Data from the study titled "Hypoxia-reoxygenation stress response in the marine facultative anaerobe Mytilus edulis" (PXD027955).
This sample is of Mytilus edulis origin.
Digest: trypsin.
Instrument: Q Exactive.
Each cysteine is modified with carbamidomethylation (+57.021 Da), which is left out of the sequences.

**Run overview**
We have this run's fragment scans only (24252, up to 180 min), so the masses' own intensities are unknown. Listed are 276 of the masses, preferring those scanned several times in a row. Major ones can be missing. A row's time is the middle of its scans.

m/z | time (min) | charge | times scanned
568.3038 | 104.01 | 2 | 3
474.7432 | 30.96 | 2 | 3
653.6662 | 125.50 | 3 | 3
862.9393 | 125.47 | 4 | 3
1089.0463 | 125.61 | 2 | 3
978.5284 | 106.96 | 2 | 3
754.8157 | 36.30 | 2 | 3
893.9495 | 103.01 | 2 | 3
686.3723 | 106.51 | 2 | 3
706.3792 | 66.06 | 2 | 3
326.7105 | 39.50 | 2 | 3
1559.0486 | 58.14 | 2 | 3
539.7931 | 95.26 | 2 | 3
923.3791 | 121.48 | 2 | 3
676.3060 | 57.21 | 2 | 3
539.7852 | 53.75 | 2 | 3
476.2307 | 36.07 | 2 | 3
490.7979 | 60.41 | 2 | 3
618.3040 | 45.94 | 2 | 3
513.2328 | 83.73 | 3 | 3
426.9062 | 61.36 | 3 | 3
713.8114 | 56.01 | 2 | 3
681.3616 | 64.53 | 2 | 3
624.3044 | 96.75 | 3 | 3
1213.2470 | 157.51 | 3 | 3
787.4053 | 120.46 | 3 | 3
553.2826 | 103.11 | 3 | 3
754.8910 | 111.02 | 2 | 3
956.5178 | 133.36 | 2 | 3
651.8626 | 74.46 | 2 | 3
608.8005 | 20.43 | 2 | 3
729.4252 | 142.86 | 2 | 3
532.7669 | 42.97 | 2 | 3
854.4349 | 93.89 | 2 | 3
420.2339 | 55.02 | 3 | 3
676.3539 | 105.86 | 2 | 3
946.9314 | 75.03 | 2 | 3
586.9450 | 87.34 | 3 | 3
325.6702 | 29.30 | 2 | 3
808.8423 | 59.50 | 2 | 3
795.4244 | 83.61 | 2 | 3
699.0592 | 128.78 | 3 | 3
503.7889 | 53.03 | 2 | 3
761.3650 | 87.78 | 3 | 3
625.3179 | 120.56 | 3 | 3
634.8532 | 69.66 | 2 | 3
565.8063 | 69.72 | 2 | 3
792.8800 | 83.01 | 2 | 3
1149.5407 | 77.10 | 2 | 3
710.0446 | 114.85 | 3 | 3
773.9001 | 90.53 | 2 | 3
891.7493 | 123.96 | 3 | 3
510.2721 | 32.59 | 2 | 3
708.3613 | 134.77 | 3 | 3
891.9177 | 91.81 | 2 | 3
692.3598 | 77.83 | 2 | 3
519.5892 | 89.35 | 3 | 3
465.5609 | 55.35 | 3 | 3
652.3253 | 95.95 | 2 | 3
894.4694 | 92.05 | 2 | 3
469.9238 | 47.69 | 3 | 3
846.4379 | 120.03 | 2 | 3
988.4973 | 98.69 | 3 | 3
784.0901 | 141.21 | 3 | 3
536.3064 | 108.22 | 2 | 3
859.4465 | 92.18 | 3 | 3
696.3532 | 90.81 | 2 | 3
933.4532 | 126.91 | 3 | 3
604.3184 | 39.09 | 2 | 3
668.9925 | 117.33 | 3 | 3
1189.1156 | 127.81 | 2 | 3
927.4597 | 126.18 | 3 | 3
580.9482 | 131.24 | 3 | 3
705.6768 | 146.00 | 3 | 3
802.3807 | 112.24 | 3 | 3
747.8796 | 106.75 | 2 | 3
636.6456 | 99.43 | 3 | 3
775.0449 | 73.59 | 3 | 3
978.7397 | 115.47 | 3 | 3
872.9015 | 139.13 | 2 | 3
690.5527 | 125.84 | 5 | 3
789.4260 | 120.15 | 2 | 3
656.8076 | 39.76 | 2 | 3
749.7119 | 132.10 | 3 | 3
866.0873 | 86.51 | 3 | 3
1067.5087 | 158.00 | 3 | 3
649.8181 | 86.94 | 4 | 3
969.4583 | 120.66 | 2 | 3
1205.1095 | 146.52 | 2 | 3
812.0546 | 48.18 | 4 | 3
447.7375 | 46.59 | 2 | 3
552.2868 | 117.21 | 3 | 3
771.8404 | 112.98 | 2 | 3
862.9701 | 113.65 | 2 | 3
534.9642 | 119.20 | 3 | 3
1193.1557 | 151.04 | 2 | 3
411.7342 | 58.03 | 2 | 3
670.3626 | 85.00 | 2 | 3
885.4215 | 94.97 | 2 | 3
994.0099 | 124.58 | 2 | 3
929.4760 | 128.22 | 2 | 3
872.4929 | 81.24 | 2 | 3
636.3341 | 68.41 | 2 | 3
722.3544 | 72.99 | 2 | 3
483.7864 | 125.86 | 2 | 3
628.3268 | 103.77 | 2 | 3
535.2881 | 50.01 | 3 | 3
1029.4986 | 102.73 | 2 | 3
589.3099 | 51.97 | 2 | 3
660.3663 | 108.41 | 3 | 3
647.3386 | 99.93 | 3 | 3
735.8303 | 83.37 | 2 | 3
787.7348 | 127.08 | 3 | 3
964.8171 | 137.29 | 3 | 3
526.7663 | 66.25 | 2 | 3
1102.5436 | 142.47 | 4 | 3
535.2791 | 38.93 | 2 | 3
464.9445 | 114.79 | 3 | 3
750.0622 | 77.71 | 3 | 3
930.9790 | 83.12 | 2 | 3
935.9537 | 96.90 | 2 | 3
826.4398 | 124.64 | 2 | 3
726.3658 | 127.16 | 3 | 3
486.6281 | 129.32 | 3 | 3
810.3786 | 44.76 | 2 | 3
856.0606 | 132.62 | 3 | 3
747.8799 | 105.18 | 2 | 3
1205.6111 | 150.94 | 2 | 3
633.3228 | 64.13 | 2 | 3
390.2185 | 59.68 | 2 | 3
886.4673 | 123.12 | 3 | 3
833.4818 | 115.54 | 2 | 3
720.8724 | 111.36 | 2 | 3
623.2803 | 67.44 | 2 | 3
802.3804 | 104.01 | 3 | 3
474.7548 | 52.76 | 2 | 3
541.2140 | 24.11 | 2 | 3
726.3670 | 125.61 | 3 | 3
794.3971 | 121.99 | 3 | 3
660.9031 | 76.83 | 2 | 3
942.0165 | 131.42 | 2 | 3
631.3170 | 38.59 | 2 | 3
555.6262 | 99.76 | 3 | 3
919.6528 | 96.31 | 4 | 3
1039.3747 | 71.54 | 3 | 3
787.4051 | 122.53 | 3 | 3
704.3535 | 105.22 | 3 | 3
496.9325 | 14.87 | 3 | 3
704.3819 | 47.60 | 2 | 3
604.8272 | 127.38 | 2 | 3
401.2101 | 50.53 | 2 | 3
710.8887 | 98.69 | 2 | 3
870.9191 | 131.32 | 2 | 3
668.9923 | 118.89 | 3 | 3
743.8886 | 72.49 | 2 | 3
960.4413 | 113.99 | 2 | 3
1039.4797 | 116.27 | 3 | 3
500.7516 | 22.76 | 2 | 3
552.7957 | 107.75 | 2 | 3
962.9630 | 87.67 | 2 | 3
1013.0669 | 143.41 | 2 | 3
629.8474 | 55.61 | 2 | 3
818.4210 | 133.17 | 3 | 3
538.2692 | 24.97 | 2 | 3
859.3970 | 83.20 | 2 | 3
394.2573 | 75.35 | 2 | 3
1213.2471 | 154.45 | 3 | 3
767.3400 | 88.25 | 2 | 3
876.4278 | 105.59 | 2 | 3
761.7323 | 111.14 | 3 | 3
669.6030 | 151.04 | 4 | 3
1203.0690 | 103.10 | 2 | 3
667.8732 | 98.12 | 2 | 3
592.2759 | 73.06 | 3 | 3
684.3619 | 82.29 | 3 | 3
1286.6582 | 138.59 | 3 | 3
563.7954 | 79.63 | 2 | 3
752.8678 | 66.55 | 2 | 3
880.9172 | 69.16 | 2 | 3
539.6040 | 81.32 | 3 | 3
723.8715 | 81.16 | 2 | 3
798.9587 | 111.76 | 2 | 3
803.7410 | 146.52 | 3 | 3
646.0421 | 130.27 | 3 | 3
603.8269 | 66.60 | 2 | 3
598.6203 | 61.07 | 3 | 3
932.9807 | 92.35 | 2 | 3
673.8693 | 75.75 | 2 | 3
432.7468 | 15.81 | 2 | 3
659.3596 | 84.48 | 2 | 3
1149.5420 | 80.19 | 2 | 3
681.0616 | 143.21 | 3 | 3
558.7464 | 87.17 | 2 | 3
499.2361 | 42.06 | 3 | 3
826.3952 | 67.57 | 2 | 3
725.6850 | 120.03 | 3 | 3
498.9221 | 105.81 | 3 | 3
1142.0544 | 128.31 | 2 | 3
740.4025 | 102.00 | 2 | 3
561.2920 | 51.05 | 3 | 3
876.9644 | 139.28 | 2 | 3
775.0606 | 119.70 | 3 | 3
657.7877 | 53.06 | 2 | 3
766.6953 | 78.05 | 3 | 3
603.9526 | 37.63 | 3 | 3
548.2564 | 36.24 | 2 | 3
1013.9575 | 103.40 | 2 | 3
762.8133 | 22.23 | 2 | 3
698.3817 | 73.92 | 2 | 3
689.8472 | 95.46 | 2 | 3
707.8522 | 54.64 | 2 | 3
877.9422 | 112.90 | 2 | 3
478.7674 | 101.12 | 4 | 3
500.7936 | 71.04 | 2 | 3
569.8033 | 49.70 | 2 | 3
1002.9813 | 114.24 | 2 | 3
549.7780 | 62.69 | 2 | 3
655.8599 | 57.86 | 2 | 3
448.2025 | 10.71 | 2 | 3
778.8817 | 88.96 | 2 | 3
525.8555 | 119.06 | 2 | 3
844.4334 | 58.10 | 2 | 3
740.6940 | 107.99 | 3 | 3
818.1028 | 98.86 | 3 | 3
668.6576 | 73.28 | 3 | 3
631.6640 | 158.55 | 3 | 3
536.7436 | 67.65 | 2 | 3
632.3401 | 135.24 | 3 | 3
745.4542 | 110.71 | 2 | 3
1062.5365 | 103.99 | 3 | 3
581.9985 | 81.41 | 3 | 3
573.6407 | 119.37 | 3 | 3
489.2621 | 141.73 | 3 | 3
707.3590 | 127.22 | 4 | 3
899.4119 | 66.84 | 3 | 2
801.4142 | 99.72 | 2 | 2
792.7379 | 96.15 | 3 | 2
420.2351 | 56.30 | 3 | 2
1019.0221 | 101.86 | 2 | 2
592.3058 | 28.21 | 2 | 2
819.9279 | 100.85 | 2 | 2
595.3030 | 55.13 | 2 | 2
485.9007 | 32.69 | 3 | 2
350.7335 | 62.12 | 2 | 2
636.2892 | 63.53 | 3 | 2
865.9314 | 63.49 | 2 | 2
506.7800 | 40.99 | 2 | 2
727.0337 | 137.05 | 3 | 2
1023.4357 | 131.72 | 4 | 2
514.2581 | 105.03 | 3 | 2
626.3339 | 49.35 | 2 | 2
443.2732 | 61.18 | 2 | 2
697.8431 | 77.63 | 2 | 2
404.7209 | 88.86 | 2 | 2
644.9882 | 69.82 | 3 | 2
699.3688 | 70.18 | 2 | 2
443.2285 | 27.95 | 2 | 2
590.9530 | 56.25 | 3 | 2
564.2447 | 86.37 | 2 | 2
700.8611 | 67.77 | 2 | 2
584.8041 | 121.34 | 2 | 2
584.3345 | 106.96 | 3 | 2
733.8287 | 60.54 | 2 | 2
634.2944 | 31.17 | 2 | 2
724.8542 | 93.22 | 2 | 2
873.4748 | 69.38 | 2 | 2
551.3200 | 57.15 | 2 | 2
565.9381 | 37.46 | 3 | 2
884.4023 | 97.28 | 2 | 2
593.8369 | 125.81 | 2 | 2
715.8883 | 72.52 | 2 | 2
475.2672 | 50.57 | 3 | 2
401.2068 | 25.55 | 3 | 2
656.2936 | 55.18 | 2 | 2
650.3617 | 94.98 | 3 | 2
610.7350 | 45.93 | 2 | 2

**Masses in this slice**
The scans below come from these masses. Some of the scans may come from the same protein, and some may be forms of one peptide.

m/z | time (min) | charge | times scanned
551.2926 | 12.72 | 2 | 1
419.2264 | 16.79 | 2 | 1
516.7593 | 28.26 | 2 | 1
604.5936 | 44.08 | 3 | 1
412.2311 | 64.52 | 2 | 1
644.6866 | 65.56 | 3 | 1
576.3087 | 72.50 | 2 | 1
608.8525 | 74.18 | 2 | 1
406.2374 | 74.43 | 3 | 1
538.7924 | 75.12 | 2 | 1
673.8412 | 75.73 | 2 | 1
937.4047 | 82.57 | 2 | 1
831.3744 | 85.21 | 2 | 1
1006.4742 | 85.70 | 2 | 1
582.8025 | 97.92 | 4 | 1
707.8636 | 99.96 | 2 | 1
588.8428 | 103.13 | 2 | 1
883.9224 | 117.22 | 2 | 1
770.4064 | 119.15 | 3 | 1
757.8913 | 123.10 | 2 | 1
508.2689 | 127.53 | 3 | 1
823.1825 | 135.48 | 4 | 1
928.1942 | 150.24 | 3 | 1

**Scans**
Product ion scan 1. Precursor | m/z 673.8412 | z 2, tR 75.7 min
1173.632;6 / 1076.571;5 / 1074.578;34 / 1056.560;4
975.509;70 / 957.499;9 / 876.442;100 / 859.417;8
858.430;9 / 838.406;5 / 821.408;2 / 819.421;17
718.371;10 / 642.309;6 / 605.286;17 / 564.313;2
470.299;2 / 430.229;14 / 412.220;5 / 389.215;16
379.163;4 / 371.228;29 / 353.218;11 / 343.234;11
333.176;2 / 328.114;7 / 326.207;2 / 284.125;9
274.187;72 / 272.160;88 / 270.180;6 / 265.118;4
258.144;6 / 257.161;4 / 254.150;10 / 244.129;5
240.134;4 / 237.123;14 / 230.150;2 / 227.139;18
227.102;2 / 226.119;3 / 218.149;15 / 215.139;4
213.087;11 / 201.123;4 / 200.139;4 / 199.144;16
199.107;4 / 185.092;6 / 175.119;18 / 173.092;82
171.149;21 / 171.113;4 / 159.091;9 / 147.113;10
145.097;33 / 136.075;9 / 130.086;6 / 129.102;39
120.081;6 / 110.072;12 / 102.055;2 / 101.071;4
Marked peaks: y1 +K 147.113, y5 564.313, b2 +TY 265.118, b3 +N 379.163, y1-H2O 129.102, y1-NH3 130.086, y2-H2O 257.161, y2-NH3 258.144, y7-NH3 838.406, a2 237.123, immonium Q 101.071, immonium F 120.081, immonium Y 136.075
Hits:
1. TYNLQYAAFQK (fairly confident)
From: Lysosome-associated membrane glycoprotein 5 (MEDL_41852, A0A8S3T679)

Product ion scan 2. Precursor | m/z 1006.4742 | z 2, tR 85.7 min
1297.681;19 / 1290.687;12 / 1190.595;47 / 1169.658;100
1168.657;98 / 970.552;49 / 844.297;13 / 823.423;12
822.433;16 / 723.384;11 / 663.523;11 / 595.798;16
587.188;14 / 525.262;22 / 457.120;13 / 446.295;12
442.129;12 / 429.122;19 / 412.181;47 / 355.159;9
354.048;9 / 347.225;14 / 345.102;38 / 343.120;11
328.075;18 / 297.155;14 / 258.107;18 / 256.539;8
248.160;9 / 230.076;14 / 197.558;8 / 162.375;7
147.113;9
Marked peaks: y1 +K 147.113, y2 +T 248.160, y3 +V 347.225, y4 +V 446.295, y9 970.552, y11 +PT 1168.657, y12 +E 1297.681, b3 +[Acetyl]-ADN 343.120, b5 +DE 587.188, b7 +QE 844.297, int(PAQ) 297.155, int(DND) 345.102, int(QEP) 355.159, int(PAQD) 412.181, int(PAQDI) 525.262, y11 isotope 1169.658
Hits:
1. [Acetyl]-ADNDEQEPTPAQDIVVTK (confident)
From: Proliferation-associated protein 2G4,Proliferation-associated protein A,Curved DNA-binding protein,ERBB-3 BINDING PROTEIN 1 (MEDL_14634, A0A8S3QZ18)

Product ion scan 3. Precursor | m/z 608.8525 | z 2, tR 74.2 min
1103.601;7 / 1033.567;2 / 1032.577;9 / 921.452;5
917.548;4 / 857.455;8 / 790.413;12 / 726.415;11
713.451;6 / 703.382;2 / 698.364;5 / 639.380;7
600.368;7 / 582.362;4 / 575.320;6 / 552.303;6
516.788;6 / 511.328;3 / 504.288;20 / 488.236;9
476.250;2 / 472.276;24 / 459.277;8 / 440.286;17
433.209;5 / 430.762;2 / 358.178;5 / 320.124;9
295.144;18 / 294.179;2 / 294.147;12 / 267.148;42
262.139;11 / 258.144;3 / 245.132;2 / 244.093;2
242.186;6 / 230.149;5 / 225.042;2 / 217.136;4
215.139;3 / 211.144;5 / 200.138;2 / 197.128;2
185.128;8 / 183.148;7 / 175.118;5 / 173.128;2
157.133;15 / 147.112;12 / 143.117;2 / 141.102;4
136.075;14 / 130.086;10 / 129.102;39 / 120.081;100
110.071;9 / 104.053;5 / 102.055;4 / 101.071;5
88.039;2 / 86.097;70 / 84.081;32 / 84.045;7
Marked peaks: y1 +K 147.112, y2 +D 262.139, y4 +PI 472.276, y5 +K 600.368, y6 +L 713.451, y7++ +F 430.762, y8 +G 917.548, y8++ 459.277, y9 +D 1032.577, y9++ 516.788, y10 +A 1103.601, y10++ 552.303, b2 +IA 185.128, y1-H2O 129.102, y1-NH3 130.086, y5-H2O 582.362, a2 157.133, int(PI-CO) 183.148, int(PI) 211.144, int(LK) 242.186, int(ADG) 244.093, int(DGF) 320.124, int(DGFL) 433.209, immonium K-NH3 84.081, immonium L/I 86.097, immonium D 88.039, immonium F 120.081
Hits:
1. IADGFLKPIDK (confident)
From: Eukaryotic translation initiation factor 3 subunit C (MEDL_54866, A0A8S3UG68)

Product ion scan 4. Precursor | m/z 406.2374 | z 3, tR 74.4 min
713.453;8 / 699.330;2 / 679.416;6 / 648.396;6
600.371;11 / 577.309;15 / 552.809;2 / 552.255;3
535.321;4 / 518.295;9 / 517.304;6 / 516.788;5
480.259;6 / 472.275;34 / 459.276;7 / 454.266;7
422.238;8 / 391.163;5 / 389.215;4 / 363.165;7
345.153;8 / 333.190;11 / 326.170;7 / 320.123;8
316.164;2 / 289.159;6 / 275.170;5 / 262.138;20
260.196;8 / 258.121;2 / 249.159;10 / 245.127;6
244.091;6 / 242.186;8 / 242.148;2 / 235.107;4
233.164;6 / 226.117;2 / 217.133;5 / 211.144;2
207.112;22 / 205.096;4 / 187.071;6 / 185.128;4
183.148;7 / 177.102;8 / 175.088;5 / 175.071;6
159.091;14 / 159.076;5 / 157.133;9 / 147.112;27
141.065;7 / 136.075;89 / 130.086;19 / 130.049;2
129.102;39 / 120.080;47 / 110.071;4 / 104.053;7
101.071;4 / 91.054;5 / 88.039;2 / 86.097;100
The same neutral mass as scan 3, in a different charge state and at about the same time. Recurring here: that scan's b2, y1, y2, y4, y5, y6, y8++ and y9++.
Marked peaks: y1 +K 147.112, y2 +D 262.138, y4 +PI 472.275, y5 +K 600.371, y6 +L 713.453, y8++ +GF 459.276, y9++ +D 516.788, b2 +IA 185.128, y1-H2O 129.102, y1-NH3 130.086, y4-H2O 454.266, a2 157.133, int(AD-CO) 159.076, int(GF-CO) 177.102, int(PI-CO) 183.148, int(AD) 187.071, int(GF) 205.096, int(PI) 211.144, int(LK) 242.186, int(ADG) 244.091, int(DGF) 320.123, int(PID) 326.170, int(ADGF) 391.163, immonium L/I 86.097, immonium D 88.039, immonium F 120.080
Hits:
1. IADGFLKPIDK (confident)
From: Eukaryotic translation initiation factor 3 subunit C (MEDL_54866, A0A8S3UG68)

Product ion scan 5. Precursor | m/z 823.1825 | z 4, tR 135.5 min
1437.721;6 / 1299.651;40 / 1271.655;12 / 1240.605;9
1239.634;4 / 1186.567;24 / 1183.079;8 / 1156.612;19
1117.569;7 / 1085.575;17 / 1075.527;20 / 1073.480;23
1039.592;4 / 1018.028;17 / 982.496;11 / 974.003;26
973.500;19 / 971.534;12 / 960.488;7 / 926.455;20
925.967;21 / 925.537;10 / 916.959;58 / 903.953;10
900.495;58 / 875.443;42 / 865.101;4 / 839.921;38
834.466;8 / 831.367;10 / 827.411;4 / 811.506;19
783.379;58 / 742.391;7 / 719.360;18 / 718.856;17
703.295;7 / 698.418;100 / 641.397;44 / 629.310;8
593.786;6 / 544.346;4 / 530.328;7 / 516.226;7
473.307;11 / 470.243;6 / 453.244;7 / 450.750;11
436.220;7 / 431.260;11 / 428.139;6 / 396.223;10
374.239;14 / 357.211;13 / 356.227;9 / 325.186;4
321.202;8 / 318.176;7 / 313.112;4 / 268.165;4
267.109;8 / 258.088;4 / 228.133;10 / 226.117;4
Marked peaks: y3 +QVK 374.239, y4 +V 473.307, y5 +A 544.346, y6 +P 641.397, y6++ 321.202, y7 +G 698.418, y8 +L 811.506, y9 +N 925.537, y10 +N 1039.592, b6 703.295, b7 +Q 831.367, b9 +IE 1073.480, b10 +L 1186.567, b10++ 593.786, b11 +L 1299.651, b12++ +H 718.856, b13++ +E 783.379, b14++ +L 839.921, b15++ +A 875.443, b16++ +T 925.967, b17++ +I 982.496, b18++ +A 1018.028, b19++ +D 1075.527, b21++ +TN 1183.079, y3-H2O 356.227, y3-NH3 357.211, b16-H2O++ 916.959, b17-H2O++ 973.500, b17-NH3++ 974.003, b20-NH3++ 1117.569, a11 1271.655, int(GPA) 226.117, int(NL) 228.133, int(HE) 267.109, int(LGP) 268.165, int(GPAV) 325.186, int(PAVQ) 396.223, b12++ isotope 719.360
Hits:
1. STDRNEQIELLHELATIADTNNLGPAVQVK (confident)
From: Eukaryotic translation initiation factor 3 subunit C (MEDL_54866, A0A8S3UG68)

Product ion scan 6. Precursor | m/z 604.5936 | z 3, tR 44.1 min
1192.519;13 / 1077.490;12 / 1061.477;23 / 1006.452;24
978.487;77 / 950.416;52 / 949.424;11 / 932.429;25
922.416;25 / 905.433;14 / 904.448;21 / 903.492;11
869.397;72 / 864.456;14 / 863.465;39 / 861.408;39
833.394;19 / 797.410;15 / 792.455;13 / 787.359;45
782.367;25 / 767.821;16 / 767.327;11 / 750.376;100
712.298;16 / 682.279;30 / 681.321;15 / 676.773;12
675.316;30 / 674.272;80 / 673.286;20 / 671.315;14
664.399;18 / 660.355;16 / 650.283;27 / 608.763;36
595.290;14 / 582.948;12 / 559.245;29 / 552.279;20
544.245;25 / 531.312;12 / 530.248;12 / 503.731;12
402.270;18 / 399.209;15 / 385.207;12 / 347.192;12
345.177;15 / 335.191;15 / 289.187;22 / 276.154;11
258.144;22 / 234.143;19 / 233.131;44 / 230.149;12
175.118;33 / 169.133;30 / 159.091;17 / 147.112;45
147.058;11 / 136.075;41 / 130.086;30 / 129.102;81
Marked peaks: y1 +R 175.118, y4 +YVD 552.279, y5 +E 681.321, y6 +T 782.367, y7 +S 869.397, y8 +H 1006.452, y8++ 503.731, y9 +A 1077.490, y10 +D 1192.519, y11++ +C 676.773, y9-H2O++ 530.248, y13-H2O++ 767.327, y13-NH3++ 767.821, a2 233.131, immonium Y 136.075
Hits:
1. M[Oxidation]LQACDAHSTEYVDR (confident)
From: Eukaryotic translation initiation factor 3 subunit C (MEDL_54866, A0A8S3UG68)

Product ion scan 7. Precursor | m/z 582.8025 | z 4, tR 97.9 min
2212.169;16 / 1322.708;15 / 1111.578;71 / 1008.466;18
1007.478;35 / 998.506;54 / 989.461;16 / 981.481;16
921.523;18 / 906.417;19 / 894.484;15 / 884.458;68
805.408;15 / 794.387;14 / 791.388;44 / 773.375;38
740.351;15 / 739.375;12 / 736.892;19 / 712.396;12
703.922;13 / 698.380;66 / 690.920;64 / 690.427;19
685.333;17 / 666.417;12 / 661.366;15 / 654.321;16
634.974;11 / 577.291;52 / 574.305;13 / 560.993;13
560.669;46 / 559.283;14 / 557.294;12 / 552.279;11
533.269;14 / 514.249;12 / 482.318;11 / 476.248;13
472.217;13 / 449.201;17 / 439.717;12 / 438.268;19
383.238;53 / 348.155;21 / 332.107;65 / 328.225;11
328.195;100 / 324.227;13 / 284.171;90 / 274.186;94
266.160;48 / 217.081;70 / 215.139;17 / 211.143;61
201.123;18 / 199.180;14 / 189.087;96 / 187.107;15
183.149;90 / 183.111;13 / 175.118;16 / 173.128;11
Marked peaks: y2 +HK 284.171, y3 +V 383.238, y6 +DTV 698.380, y7 +W 884.458, y8 +N 998.506, y9 +L 1111.578, y11++ +PI 661.366, b2 +SE 217.081, b3 +D 332.107, b8 906.417, b9 +T 1007.478, y2-H2O 266.160, y8-NH3 981.481, b9-H2O 989.461, a2 189.087, int(PIL) 324.227, int(PSY) 348.155, int(PILN) 438.268, int(PSYT) 449.201, int(KPSY) 476.248, int(PILNWD) 739.375
Hits:
1. SEDVKPSYTPILNWDTVVHK (confident)
From: SLC13A2_3_5 (MEDL_19285, A0A8S3R9K2)

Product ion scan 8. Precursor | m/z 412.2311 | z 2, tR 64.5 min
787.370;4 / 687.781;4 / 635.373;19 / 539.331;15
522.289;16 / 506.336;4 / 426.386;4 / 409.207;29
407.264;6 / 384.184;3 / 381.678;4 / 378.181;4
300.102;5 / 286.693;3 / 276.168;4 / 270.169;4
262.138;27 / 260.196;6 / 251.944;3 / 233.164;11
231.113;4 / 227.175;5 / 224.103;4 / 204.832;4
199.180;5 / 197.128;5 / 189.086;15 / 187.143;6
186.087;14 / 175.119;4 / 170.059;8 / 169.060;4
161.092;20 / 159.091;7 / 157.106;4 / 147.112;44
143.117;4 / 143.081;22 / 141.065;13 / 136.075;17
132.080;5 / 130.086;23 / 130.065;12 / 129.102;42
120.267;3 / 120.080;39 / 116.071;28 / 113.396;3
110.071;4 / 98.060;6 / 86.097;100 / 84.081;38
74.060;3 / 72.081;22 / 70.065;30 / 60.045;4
Marked peaks: y1 +K 147.112, y2 +D 262.138, y3 +F 409.207, y4 +I 522.289, y5 +L 635.373, b2 +ST 189.086, y1-H2O 129.102, y1-NH3 130.086, a1 60.045, a2 161.092, int(LI-CO) 199.180, int(LI) 227.175, immonium T 74.060, immonium K-NH3 84.081, immonium L/I 86.097, immonium F 120.080
Hits:
1. STLIFDK (confident)
From: C1q domain-containing protein (MEDL_33985, A0A8S3SJS0)

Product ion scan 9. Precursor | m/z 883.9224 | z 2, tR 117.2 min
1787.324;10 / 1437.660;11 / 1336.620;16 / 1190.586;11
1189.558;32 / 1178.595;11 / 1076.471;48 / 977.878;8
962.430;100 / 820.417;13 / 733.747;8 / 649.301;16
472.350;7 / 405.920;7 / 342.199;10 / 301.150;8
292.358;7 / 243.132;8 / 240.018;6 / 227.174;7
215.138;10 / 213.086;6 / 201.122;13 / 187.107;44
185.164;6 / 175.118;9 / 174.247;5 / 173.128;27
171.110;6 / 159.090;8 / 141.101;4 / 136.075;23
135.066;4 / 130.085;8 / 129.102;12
Marked peaks: y1 +R 175.118, y5 649.301, y8 +PTD 962.430, y9 +N 1076.471, y10 +L 1189.558, y11 +F 1336.620, y12 +T 1437.660, b2 +SL 201.122, a2 173.128, int(LE-CO) 215.138, int(LE) 243.132, immonium W 159.090
Hits:
1. SLETFLNPTDSWNSR (confident)
From: TEP1 (MEDL_55898, A0A8S3UBV9)

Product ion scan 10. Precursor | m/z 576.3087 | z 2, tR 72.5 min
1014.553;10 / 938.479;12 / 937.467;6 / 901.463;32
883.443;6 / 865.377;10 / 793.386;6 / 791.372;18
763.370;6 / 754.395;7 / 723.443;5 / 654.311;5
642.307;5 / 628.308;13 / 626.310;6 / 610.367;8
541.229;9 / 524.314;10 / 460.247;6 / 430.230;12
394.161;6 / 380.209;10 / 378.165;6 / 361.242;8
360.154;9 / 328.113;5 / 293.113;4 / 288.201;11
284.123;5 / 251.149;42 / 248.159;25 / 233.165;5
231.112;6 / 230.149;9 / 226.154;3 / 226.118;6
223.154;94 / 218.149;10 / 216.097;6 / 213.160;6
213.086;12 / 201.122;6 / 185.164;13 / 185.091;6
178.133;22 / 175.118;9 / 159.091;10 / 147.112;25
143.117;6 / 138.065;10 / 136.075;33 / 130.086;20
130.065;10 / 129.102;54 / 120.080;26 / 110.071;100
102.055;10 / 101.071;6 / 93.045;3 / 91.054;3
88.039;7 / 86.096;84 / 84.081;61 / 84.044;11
Marked peaks: y1 +K 147.112, y2 +T 248.159, y3 +L 361.242, y4 +Y 524.314, y6 +TE 754.395, y7 +F 901.463, y8 +I 1014.553, b2 +HI 251.149, b5 +FTE 628.308, b6 +Y 791.372, y1-H2O 129.102, y1-NH3 130.086, y2-H2O 230.149, y7-H2O 883.443, b3-H2O 380.209, a2 223.154, a6 763.370, int(EY) 293.113, int(FTE-H2O) 360.154, int(FTE) 378.165, int(TEY) 394.161, int(FTEY) 541.229, immonium E-H2O 84.044, immonium K-NH3 84.081, immonium L/I 86.096, immonium E 102.055, immonium H 110.071, immonium F 120.080, immonium Y 136.075
Hits:
1. HIFTEYLTK (confident)
From: ATP-binding cassette sub-family C member 5 (MEDL_24321, A0A8S3RPR9)

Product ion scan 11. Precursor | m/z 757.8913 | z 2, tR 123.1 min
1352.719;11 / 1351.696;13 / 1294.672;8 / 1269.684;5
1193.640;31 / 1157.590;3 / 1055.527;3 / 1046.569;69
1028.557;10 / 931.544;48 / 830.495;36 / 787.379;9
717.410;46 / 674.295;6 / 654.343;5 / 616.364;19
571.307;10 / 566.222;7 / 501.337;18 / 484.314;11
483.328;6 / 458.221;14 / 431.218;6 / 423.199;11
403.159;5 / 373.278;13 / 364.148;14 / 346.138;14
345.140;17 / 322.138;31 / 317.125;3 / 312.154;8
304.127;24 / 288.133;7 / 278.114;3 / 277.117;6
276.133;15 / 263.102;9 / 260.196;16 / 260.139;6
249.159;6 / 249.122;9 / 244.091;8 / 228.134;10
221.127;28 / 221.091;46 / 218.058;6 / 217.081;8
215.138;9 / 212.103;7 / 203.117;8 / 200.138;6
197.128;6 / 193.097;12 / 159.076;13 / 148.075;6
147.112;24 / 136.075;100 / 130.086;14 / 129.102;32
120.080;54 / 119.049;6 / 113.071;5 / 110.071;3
Marked peaks: y1 +K 147.112, y2 +L 260.196, y3 +L 373.278, y4 +Q 501.337, y5 +D 616.364, y6 +T 717.410, y7 +L 830.495, y8 +T 931.544, y9 +D 1046.569, y10 +F 1193.640, y11 +T 1294.672, y12 +G 1351.696, b2 +YG 221.091, b3 +T 322.138, y1-H2O 129.102, y1-NH3 130.086, y4-H2O 483.328, y4-NH3 484.314, y9-H2O 1028.557, b3-H2O 304.127, b5-H2O 566.222, a2 193.097, int(GT) 159.076, int(TL-H2O) 197.128, int(TL) 215.138, int(DT) 217.081, int(TF-CO) 221.127, int(DQ) 244.091, int(TF) 249.122, int(FD) 263.102, int(TDQ) 345.140, int(TFD-H2O) 346.138, int(TFD) 364.148, int(LTDQ) 458.221, immonium F 120.080, immonium Y 136.075
Hits:
1. YGTFDTLTDQLLK (confident)
From: HLCS (MEDL_61781, A0A8S3V5V8)

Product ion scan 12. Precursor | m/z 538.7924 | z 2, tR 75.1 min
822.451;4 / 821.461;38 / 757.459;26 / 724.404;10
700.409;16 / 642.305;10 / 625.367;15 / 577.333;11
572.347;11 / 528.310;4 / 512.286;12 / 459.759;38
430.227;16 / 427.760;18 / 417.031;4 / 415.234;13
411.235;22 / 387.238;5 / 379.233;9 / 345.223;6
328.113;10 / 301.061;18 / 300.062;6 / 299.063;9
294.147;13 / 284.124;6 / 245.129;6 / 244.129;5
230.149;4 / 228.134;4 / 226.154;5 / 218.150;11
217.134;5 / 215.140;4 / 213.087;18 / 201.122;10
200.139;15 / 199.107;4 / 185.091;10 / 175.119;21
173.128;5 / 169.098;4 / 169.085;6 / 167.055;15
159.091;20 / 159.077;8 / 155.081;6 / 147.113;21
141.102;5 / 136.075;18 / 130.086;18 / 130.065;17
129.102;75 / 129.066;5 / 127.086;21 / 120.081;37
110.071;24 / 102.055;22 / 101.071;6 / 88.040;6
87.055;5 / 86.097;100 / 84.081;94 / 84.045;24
Marked peaks: y1 +K 147.113, y2 +M[Oxidation] 294.147, y5 +GII 577.333, y6 +F 724.404, y7 +P 821.461, y7++ 411.235, y8++ +P 459.759, b2 +TG 159.077, y1-H2O 129.102, y1-NH3 130.086, y2-CH4SO 230.149, y7-CH4SO 757.459, y7-CH4SO++ 379.233, y8-CH4SO++ 427.760, a3 228.134, int(PFGI) 415.234, int(PPFGI) 512.286, int(PPFGII) 625.367, immonium K-NH3 84.081, immonium L/I 86.097, immonium F 120.081
Hits:
1. TGPPFGIIM[Oxidation]K (confident)
From: HLCS (MEDL_61781, A0A8S3V5V8)

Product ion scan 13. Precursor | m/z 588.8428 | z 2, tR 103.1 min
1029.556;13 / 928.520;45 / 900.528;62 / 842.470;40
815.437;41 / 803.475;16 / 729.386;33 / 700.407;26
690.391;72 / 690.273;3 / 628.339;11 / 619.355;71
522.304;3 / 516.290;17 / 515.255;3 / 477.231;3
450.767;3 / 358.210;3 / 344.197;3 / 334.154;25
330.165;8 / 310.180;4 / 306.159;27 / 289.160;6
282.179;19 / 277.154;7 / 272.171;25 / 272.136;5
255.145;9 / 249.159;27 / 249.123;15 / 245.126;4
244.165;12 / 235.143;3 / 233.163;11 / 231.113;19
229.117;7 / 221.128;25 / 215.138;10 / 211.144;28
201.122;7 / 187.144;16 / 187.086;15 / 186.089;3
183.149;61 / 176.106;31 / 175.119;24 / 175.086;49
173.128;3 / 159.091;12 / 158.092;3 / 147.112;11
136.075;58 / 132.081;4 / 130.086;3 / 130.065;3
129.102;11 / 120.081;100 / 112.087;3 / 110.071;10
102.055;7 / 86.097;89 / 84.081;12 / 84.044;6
Marked peaks: y1 +R 175.119, y4 +FIS 522.304, y5 +P 619.355, y5++ 310.180, y6 +A 690.391, y7 +I 803.475, y8 +P 900.528, y8++ 450.767, b2 +LY 277.154, y1-NH3 158.092, y2-NH3 245.126, y3-NH3 358.210, a2 249.159, int(IS-CO) 173.128, int(PI-CO) 183.149, int(IS) 201.122, int(PI) 211.144, int(PIA) 282.179, immonium L/I 86.097, immonium R-NH3 112.087, immonium F 120.081, immonium Y 136.075
Hits:
1. LYPIAPFISR (confident)
From: Cytochrome P450 (MEDL_14153, A0A8S3QR26)
Looks chimeric with: FWITINEPR, charge 2, m/z 588.31; its peaks: y2 272.171, b2 334.154, y4 515.255, y5 628.339, y6 729.386, y7 842.470

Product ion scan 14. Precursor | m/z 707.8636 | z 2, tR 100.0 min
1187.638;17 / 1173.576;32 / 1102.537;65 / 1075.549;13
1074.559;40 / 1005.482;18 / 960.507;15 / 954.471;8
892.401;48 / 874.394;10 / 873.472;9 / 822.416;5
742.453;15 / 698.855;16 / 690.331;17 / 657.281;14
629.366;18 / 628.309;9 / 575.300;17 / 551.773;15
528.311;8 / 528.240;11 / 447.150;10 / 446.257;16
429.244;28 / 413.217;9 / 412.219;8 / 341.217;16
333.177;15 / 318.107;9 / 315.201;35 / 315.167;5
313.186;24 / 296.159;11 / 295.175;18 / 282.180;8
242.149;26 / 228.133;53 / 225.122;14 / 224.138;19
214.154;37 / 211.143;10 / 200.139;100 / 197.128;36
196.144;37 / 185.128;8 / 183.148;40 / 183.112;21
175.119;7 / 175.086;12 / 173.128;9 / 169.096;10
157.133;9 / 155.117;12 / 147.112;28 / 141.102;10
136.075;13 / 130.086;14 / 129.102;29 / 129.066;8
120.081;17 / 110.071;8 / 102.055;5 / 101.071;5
Marked peaks: -
Hits: no confident match
Seems to contain ions of: NLINSMLTVNPAK, charge 2, m/z 707.89; its peaks: y1 147.112, b2 228.133, y3 315.201, b3 341.217, y4 429.244, y5 528.311, y6 629.366, y10 1074.559, y11 1187.638

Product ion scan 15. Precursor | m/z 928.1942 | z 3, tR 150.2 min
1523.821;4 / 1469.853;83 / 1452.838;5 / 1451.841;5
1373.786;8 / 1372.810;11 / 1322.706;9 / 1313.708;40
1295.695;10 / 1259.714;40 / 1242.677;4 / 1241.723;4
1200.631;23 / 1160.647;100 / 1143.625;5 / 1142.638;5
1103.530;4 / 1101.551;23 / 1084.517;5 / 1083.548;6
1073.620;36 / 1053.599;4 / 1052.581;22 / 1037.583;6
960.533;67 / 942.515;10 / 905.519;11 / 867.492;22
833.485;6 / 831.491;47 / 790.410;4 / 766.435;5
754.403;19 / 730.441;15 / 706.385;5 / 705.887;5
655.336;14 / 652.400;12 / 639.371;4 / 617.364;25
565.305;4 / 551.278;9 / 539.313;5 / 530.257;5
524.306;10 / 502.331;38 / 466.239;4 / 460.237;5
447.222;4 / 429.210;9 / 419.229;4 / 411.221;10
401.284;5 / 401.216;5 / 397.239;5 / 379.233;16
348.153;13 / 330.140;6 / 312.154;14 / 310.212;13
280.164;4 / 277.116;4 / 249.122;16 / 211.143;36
Marked peaks: y3 +ILR 401.284, y4 +T 502.331, y5 +D 617.364, y6 +L 730.441, y7 +T 831.491, y8 +E 960.533, y9 +L 1073.620, y10 +S 1160.647, y11 +V 1259.714, y12 +L 1372.810, y13 +P 1469.853, b2 +EF 277.116, b3 +A 348.153, b4 +V 447.222, b7 +TNK 790.410, b10 +PVD 1101.551, b10++ 551.278, b11 +V 1200.631, b12 +L 1313.708, b13++ +P 705.887, b14 +L 1523.821, y8-H2O 942.515, y10-H2O 1142.638, y10-NH3 1143.625, y11-H2O 1241.723, y11-NH3 1242.677, y13-H2O 1451.841, y13-NH3 1452.838, b3-H2O 330.140, b4-H2O 429.210, b5-H2O 530.257, b10-H2O 1083.548, b10-NH3 1084.517, b12-H2O 1295.695, a2 249.122, a4 419.229, int(LP) 211.143, int(VLP) 310.212, int(PVD) 312.154, int(PVDV) 411.221, int(PVDVL) 524.306, int(PLVSLE) 639.371, b13++ isotope 706.385
Hits:
1. EFAVTNKPVDVLPLVSLETLDTILR (confident)
From: CYP4B1 (MEDL_25136, A0A8S3RXD2)

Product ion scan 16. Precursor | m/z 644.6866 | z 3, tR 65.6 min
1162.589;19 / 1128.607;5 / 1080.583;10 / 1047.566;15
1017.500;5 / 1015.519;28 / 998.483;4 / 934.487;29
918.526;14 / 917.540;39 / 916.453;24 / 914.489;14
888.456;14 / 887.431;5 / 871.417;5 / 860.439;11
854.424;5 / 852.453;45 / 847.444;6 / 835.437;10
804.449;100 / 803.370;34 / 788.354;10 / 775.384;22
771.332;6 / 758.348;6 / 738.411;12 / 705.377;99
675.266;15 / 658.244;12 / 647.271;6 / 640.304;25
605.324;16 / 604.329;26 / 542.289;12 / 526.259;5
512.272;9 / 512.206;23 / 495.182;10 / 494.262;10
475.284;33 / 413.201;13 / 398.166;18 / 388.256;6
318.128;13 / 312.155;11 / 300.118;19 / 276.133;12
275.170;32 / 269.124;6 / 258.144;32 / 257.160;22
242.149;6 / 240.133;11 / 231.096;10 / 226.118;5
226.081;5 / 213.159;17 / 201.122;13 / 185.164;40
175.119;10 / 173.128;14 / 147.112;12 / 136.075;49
Marked peaks: y1 +K 147.112, y2 +Q 275.170, y3 +I 388.256, y4 +S 475.284, y5 +E 604.329, y6 +T 705.377, y7 +V 804.449, y8 +L 917.540, y9 +Y 1080.583, y15++ 860.439, b2 +LV 213.159, b7 738.411, b8 +N 852.453, b9 +Y 1015.519, b10 +L 1128.607, y2-H2O 257.160, y2-NH3 258.144, b8-NH3 835.437, b9-NH3 998.483, b11-H2O++ 605.324, a2 185.164, int(VT-CO) 173.128, int(VT) 201.122, int(TE) 231.096, int(IQ) 242.149, int(PGN) 269.124, int(TES-H2O) 300.118, int(TES) 318.128, int(PGNE) 398.166, int(PGNEN) 512.206, immonium Y 136.075
Hits:
1. LVKPGNENYLVTESIQK (confident)
From: Proliferation-associated protein 2G4,Proliferation-associated protein A,Curved DNA-binding protein,ERBB-3 BINDING PROTEIN 1 (MEDL_14634, A0A8S3QZ18)

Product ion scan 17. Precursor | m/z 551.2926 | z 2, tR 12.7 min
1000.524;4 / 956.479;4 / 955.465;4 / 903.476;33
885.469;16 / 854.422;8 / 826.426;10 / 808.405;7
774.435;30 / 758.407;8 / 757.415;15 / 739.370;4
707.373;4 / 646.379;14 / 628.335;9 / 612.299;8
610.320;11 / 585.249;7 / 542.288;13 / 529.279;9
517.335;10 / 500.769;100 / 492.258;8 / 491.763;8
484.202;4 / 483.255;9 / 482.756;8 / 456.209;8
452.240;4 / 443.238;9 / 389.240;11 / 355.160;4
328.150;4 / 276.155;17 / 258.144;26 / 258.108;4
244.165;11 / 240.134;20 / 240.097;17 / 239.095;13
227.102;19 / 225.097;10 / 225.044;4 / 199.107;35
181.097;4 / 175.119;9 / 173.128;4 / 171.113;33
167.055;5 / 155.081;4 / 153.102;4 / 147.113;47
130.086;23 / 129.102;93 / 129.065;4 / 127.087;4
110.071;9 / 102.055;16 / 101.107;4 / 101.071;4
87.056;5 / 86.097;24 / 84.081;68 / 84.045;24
Marked peaks: y1 +K 147.113, y2 +E 276.155, y3 +I 389.240, y4 +K 517.335, y5 +E 646.379, y6 +Q 774.435, y7 +E 903.476, y7++ 452.240, y8 +P 1000.524, y8++ 500.769, b2 +TP 199.107, b3 +E 328.150, b4 +Q 456.209, b5 +E 585.249, b7 +KI 826.426, b8 +E 955.465, y1-H2O 129.102, y1-NH3 130.086, y2-H2O 258.144, y6-NH3 757.415, y7-H2O 885.469, y7-H2O++ 443.238, y8-H2O++ 491.763, y8-NH3++ 492.258, b2-H2O 181.097, a2 171.113, p-H2O++ 542.288, int(PE) 227.102, int(EQ-H2O) 240.097, int(EQ) 258.108, int(PEQ) 355.160, int(PEQE) 484.202, int(PEQEK) 612.299, immonium E-H2O 84.045, immonium K-NH3 84.081, immonium L/I 86.097, immonium Q 101.071, immonium K 101.107, immonium E 102.055
Hits:
1. TPEQEKIEK (confident)
From: Eukaryotic translation initiation factor 3 subunit C (MEDL_54866, A0A8S3UG68)

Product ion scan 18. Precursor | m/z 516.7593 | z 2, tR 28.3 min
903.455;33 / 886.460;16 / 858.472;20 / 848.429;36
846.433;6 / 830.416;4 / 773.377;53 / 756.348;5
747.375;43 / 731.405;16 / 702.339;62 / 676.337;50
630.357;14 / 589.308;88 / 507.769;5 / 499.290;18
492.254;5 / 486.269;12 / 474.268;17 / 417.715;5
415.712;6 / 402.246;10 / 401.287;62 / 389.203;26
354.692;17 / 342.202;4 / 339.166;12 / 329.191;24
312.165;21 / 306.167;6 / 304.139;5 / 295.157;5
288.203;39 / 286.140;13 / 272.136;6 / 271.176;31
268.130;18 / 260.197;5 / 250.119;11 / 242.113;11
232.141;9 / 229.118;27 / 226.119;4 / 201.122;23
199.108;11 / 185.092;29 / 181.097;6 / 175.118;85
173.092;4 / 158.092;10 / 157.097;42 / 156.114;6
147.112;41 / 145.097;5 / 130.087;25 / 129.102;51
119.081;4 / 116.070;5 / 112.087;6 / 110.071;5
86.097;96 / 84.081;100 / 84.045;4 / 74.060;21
Marked peaks: y1 +R 175.118, y2 +G 232.141, y3 +P 329.191, y4 +Y 492.254, y5 +P 589.308, y5++ 295.157, y6 +S 676.337, y7 +A 747.375, y8 +T 848.429, b2 +SP 185.092, b3 +T 286.140, y1-NH3 158.092, y3-NH3 312.165, y8-H2O 830.416, y8-H2O++ 415.712, b3-H2O 268.130, b4-H2O 339.166, a2 157.097, immonium T 74.060, immonium R-NH3 112.087
Hits:
1. SPTASPYPGR (confident)
From: Otopetrin-2 (MEDL_66828, A0A8S3VJZ8)

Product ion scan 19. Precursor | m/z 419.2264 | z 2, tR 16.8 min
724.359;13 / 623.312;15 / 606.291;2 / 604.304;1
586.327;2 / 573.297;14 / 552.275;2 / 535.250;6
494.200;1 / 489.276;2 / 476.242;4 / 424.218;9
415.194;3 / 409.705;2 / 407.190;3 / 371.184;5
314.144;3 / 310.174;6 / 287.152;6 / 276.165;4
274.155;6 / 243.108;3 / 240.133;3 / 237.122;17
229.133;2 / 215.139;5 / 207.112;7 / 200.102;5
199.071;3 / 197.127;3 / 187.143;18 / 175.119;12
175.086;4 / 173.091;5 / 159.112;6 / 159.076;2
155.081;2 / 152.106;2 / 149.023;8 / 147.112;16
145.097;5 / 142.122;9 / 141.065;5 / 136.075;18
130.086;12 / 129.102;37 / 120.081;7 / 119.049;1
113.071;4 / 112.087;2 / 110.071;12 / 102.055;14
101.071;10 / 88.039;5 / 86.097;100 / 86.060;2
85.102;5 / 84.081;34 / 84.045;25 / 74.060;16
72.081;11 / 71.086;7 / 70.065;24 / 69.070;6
Marked peaks: y1 +K 147.112, y2 +Y 310.174, y3 +N 424.218, y4 +Q 552.275, y5 +A 623.312, y6 +T 724.359, b2 +IT 215.139, y1-H2O 129.102, y1-NH3 130.086, y3-NH3 407.190, y4-NH3 535.250, y5-NH3 606.291, b2-H2O 197.127, a2 187.143, int(AQN) 314.144, int(TAQN) 415.194, immonium T 74.060, immonium Q-NH3 84.045, immonium K-NH3 84.081, immonium L/I 86.097, immonium Q 101.071, immonium Y 136.075
Hits:
1. ITAQNYK (confident)
From: ITK (MEDL_55836, A0A8S3UIP3)

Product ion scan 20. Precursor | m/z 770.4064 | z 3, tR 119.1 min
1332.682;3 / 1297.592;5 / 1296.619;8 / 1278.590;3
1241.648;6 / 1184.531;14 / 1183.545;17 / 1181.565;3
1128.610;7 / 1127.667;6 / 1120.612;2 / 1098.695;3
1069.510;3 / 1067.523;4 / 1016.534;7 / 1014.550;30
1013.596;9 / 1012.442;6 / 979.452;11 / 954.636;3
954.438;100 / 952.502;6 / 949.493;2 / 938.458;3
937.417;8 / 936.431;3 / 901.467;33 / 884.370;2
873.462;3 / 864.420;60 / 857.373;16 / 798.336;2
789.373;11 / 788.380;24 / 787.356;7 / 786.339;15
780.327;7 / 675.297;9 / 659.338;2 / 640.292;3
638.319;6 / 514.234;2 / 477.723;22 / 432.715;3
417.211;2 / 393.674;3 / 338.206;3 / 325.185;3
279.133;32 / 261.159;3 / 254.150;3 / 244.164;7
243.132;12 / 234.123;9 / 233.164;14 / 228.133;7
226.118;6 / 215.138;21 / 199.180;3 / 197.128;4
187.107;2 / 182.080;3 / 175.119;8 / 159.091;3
Marked peaks: y1 +R 175.119, y4 +SHD 514.234, y7 +GSQ 786.339, y7++ 393.674, y9 +PA 954.438, y9++ 477.723, y10 +I 1067.523, y11 +N 1181.565, b6 659.338, b7 +E 788.380, b8 +I 901.467, b9 +L 1014.550, y9-H2O 936.431, y9-NH3 937.417, int(EI-CO) 215.138, int(PAG) 226.118, int(LN) 228.133, int(EI) 243.132, int(PGV) 254.150, int(NIP) 325.185, int(PGVY) 417.211, int(PGVYEE) 675.297
Hits:
1. IPGVYEEILLNIPAGSQSHDR picked at isotope +1 (confident)
From: DNAJA3 (MEDL_4675, A0A8S3PYN7)

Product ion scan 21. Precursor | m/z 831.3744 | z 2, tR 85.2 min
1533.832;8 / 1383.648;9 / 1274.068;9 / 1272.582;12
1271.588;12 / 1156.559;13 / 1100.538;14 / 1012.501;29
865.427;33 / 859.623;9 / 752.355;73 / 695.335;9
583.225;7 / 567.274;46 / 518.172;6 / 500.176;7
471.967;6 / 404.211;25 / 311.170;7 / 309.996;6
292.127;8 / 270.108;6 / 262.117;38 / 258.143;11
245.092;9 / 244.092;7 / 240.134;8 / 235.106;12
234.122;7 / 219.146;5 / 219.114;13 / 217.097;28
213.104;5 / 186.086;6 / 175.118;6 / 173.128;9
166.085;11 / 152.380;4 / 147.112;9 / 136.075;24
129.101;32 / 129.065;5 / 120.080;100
Marked peaks: y1 +K 147.112, y4 +GAE 404.211, y5 +Y 567.274, y6 +Q 695.335, y7 +G 752.355, y8 +I 865.427, y9 +F 1012.501, y11 +GS 1156.559, y12 +D 1271.588, b2 +FN 262.117, y1-H2O 129.101, y2-H2O 258.143, b2-NH3 245.092, a2 234.122, int(GA) 129.065, int(GQ) 186.086, int(SF-H2O) 217.097, int(SF) 235.106, int(NE) 244.092, int(QY) 292.127, immonium F 120.080, immonium Y 136.075, y12 isotope 1272.582
Hits:
1. FNEDGSFIGQYGAEK (confident)
From: NRCAM (MEDL_24396, A0A8S3RU28)

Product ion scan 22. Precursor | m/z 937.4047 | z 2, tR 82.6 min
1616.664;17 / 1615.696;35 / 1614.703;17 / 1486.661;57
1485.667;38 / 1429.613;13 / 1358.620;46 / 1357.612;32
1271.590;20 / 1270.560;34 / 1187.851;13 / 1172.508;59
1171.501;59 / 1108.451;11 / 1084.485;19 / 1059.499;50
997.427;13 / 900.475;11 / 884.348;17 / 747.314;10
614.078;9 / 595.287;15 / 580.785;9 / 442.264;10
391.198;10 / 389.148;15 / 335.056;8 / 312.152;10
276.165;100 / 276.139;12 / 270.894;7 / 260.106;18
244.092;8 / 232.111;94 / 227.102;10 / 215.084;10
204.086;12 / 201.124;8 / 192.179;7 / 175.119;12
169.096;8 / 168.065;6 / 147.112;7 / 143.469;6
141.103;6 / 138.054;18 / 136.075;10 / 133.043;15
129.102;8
Marked peaks: y1 +R 175.119, y2 +T 276.165, y3 +D 391.198, y5 +FG 595.287, y7 +CE 884.348, y8 +I 997.427, y9 +S 1084.485, y10 +S 1171.501, y11 +V 1270.560, y12 +S 1357.612, y14 +GA 1485.667, y15 +E 1614.703, b2 +CV 260.106, b3 +E 389.148, a1 133.043, a2 232.111, int(SI) 201.124, y10 isotope 1172.508, y12 isotope 1358.620, y14 isotope 1486.661
Hits:
1. CVEGASVSSICEFGDTR (confident)
From: Proliferation-associated protein 2G4,Proliferation-associated protein A,Curved DNA-binding protein,ERBB-3 BINDING PROTEIN 1 (MEDL_14634, A0A8S3QZ18)

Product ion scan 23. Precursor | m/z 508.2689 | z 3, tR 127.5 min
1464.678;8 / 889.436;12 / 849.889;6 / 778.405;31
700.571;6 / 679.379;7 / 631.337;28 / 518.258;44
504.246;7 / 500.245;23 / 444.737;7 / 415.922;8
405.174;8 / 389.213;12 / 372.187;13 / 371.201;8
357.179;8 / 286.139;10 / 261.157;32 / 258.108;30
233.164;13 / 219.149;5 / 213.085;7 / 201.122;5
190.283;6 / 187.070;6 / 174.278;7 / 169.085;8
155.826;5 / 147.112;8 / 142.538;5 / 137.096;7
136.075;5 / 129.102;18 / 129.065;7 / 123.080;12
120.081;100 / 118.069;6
Marked peaks: y1 +K 147.112, y3 +GG 261.157, y4 +Q 389.213, y5 +E 518.258, y6 +I 631.337, y7 +F 778.405, b3 +VDA 286.139, b4 +A 357.179, b5 +F 504.246, y1-H2O 129.102, y4-H2O 371.201, y4-NH3 372.187, y5-H2O 500.245, y8-NH3 889.436, y8-H2O++ 444.737, int(DA) 187.070, int(EQ) 258.108, int(DAAF) 405.174, immonium F 120.081
Hits:
1. VDAAFLQFIEQGGK (confident)
From: HLCS (MEDL_61781, A0A8S3V5V8)

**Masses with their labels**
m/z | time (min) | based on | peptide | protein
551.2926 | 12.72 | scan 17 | TPEQEKIEK | Eukaryotic translation initiation factor 3 subunit C (A0A8S3UG68)
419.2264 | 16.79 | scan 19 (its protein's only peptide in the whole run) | ITAQNYK | ITK (A0A8S3UIP3) (rests on one peptide)
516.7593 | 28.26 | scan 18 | SPTASPYPGR | Otopetrin-2 (A0A8S3VJZ8)
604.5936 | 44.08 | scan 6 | M[Oxidation]LQACDAHSTEYVDR | Eukaryotic translation initiation factor 3 subunit C (A0A8S3UG68)
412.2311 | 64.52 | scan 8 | STLIFDK | C1q domain-containing protein (A0A8S3SJS0)
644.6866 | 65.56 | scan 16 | LVKPGNENYLVTESIQK | Proliferation-associated protein 2G4,Proliferation-associated protein A,Curved DNA-binding protein,ERBB-3 BINDING PROTEIN 1 (A0A8S3QZ18)
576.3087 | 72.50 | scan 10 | HIFTEYLTK | ATP-binding cassette sub-family C member 5 (A0A8S3RPR9)
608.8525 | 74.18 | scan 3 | IADGFLKPIDK | Eukaryotic translation initiation factor 3 subunit C (A0A8S3UG68)
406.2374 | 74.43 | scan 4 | IADGFLKPIDK | Eukaryotic translation initiation factor 3 subunit C (A0A8S3UG68)
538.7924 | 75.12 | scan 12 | TGPPFGIIM[Oxidation]K | HLCS (A0A8S3V5V8)
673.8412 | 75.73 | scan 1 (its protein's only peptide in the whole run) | TYNLQYAAFQK | Lysosome-associated membrane glycoprotein 5 (A0A8S3T679) (rests on one peptide)
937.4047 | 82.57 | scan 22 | CVEGASVSSICEFGDTR | Proliferation-associated protein 2G4,Proliferation-associated protein A,Curved DNA-binding protein,ERBB-3 BINDING PROTEIN 1 (A0A8S3QZ18)
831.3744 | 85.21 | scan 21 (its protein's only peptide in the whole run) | FNEDGSFIGQYGAEK | NRCAM (A0A8S3RU28) (rests on one peptide)
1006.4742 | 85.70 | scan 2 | [Acetyl]-ADNDEQEPTPAQDIVVTK | Proliferation-associated protein 2G4,Proliferation-associated protein A,Curved DNA-binding protein,ERBB-3 BINDING PROTEIN 1 (A0A8S3QZ18)
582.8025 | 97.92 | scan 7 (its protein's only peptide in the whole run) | SEDVKPSYTPILNWDTVVHK | SLC13A2_3_5 (A0A8S3R9K2) (rests on one peptide)
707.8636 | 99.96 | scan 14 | unknown | -
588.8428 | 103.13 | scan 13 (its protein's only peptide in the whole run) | LYPIAPFISR | Cytochrome P450 (A0A8S3QR26) (rests on one peptide)
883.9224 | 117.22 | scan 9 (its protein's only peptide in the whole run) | SLETFLNPTDSWNSR | TEP1 (A0A8S3UBV9) (rests on one peptide)
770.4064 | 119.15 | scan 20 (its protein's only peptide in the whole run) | IPGVYEEILLNIPAGSQSHDR picked at isotope +1 | DNAJA3 (A0A8S3PYN7) (rests on one peptide)
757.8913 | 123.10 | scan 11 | YGTFDTLTDQLLK | HLCS (A0A8S3V5V8)
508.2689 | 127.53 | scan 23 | VDAAFLQFIEQGGK | HLCS (A0A8S3V5V8)
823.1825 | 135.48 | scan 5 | STDRNEQIELLHELATIADTNNLGPAVQVK | Eukaryotic translation initiation factor 3 subunit C (A0A8S3UG68)
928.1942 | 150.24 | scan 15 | EFAVTNKPVDVLPLVSLETLDTILR | CYP4B1 (A0A8S3RXD2)

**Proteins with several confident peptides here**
- Scans 2, 16 and 22: 3 peptides of Proliferation-associated protein 2G4,Proliferation-associated protein A,Curved DNA-binding protein,ERBB-3 BINDING PROTEIN 1 (MEDL_14634, A0A8S3QZ18). These scans cover residues 2-19, 38-54 and 155-171 of its 387 residues.
- Scans 3, 4, 5, 6 and 17: 4 peptides of Eukaryotic translation initiation factor 3 subunit C (MEDL_54866, A0A8S3UG68). These scans cover residues 183-193, 299-328, 433-447 and 618-626 of its 914 residues.
- Scans 11, 12 and 23: 3 peptides of HLCS (MEDL_61781, A0A8S3V5V8). These scans cover residues 43-55, 144-153 and 317-330 of its 668 residues.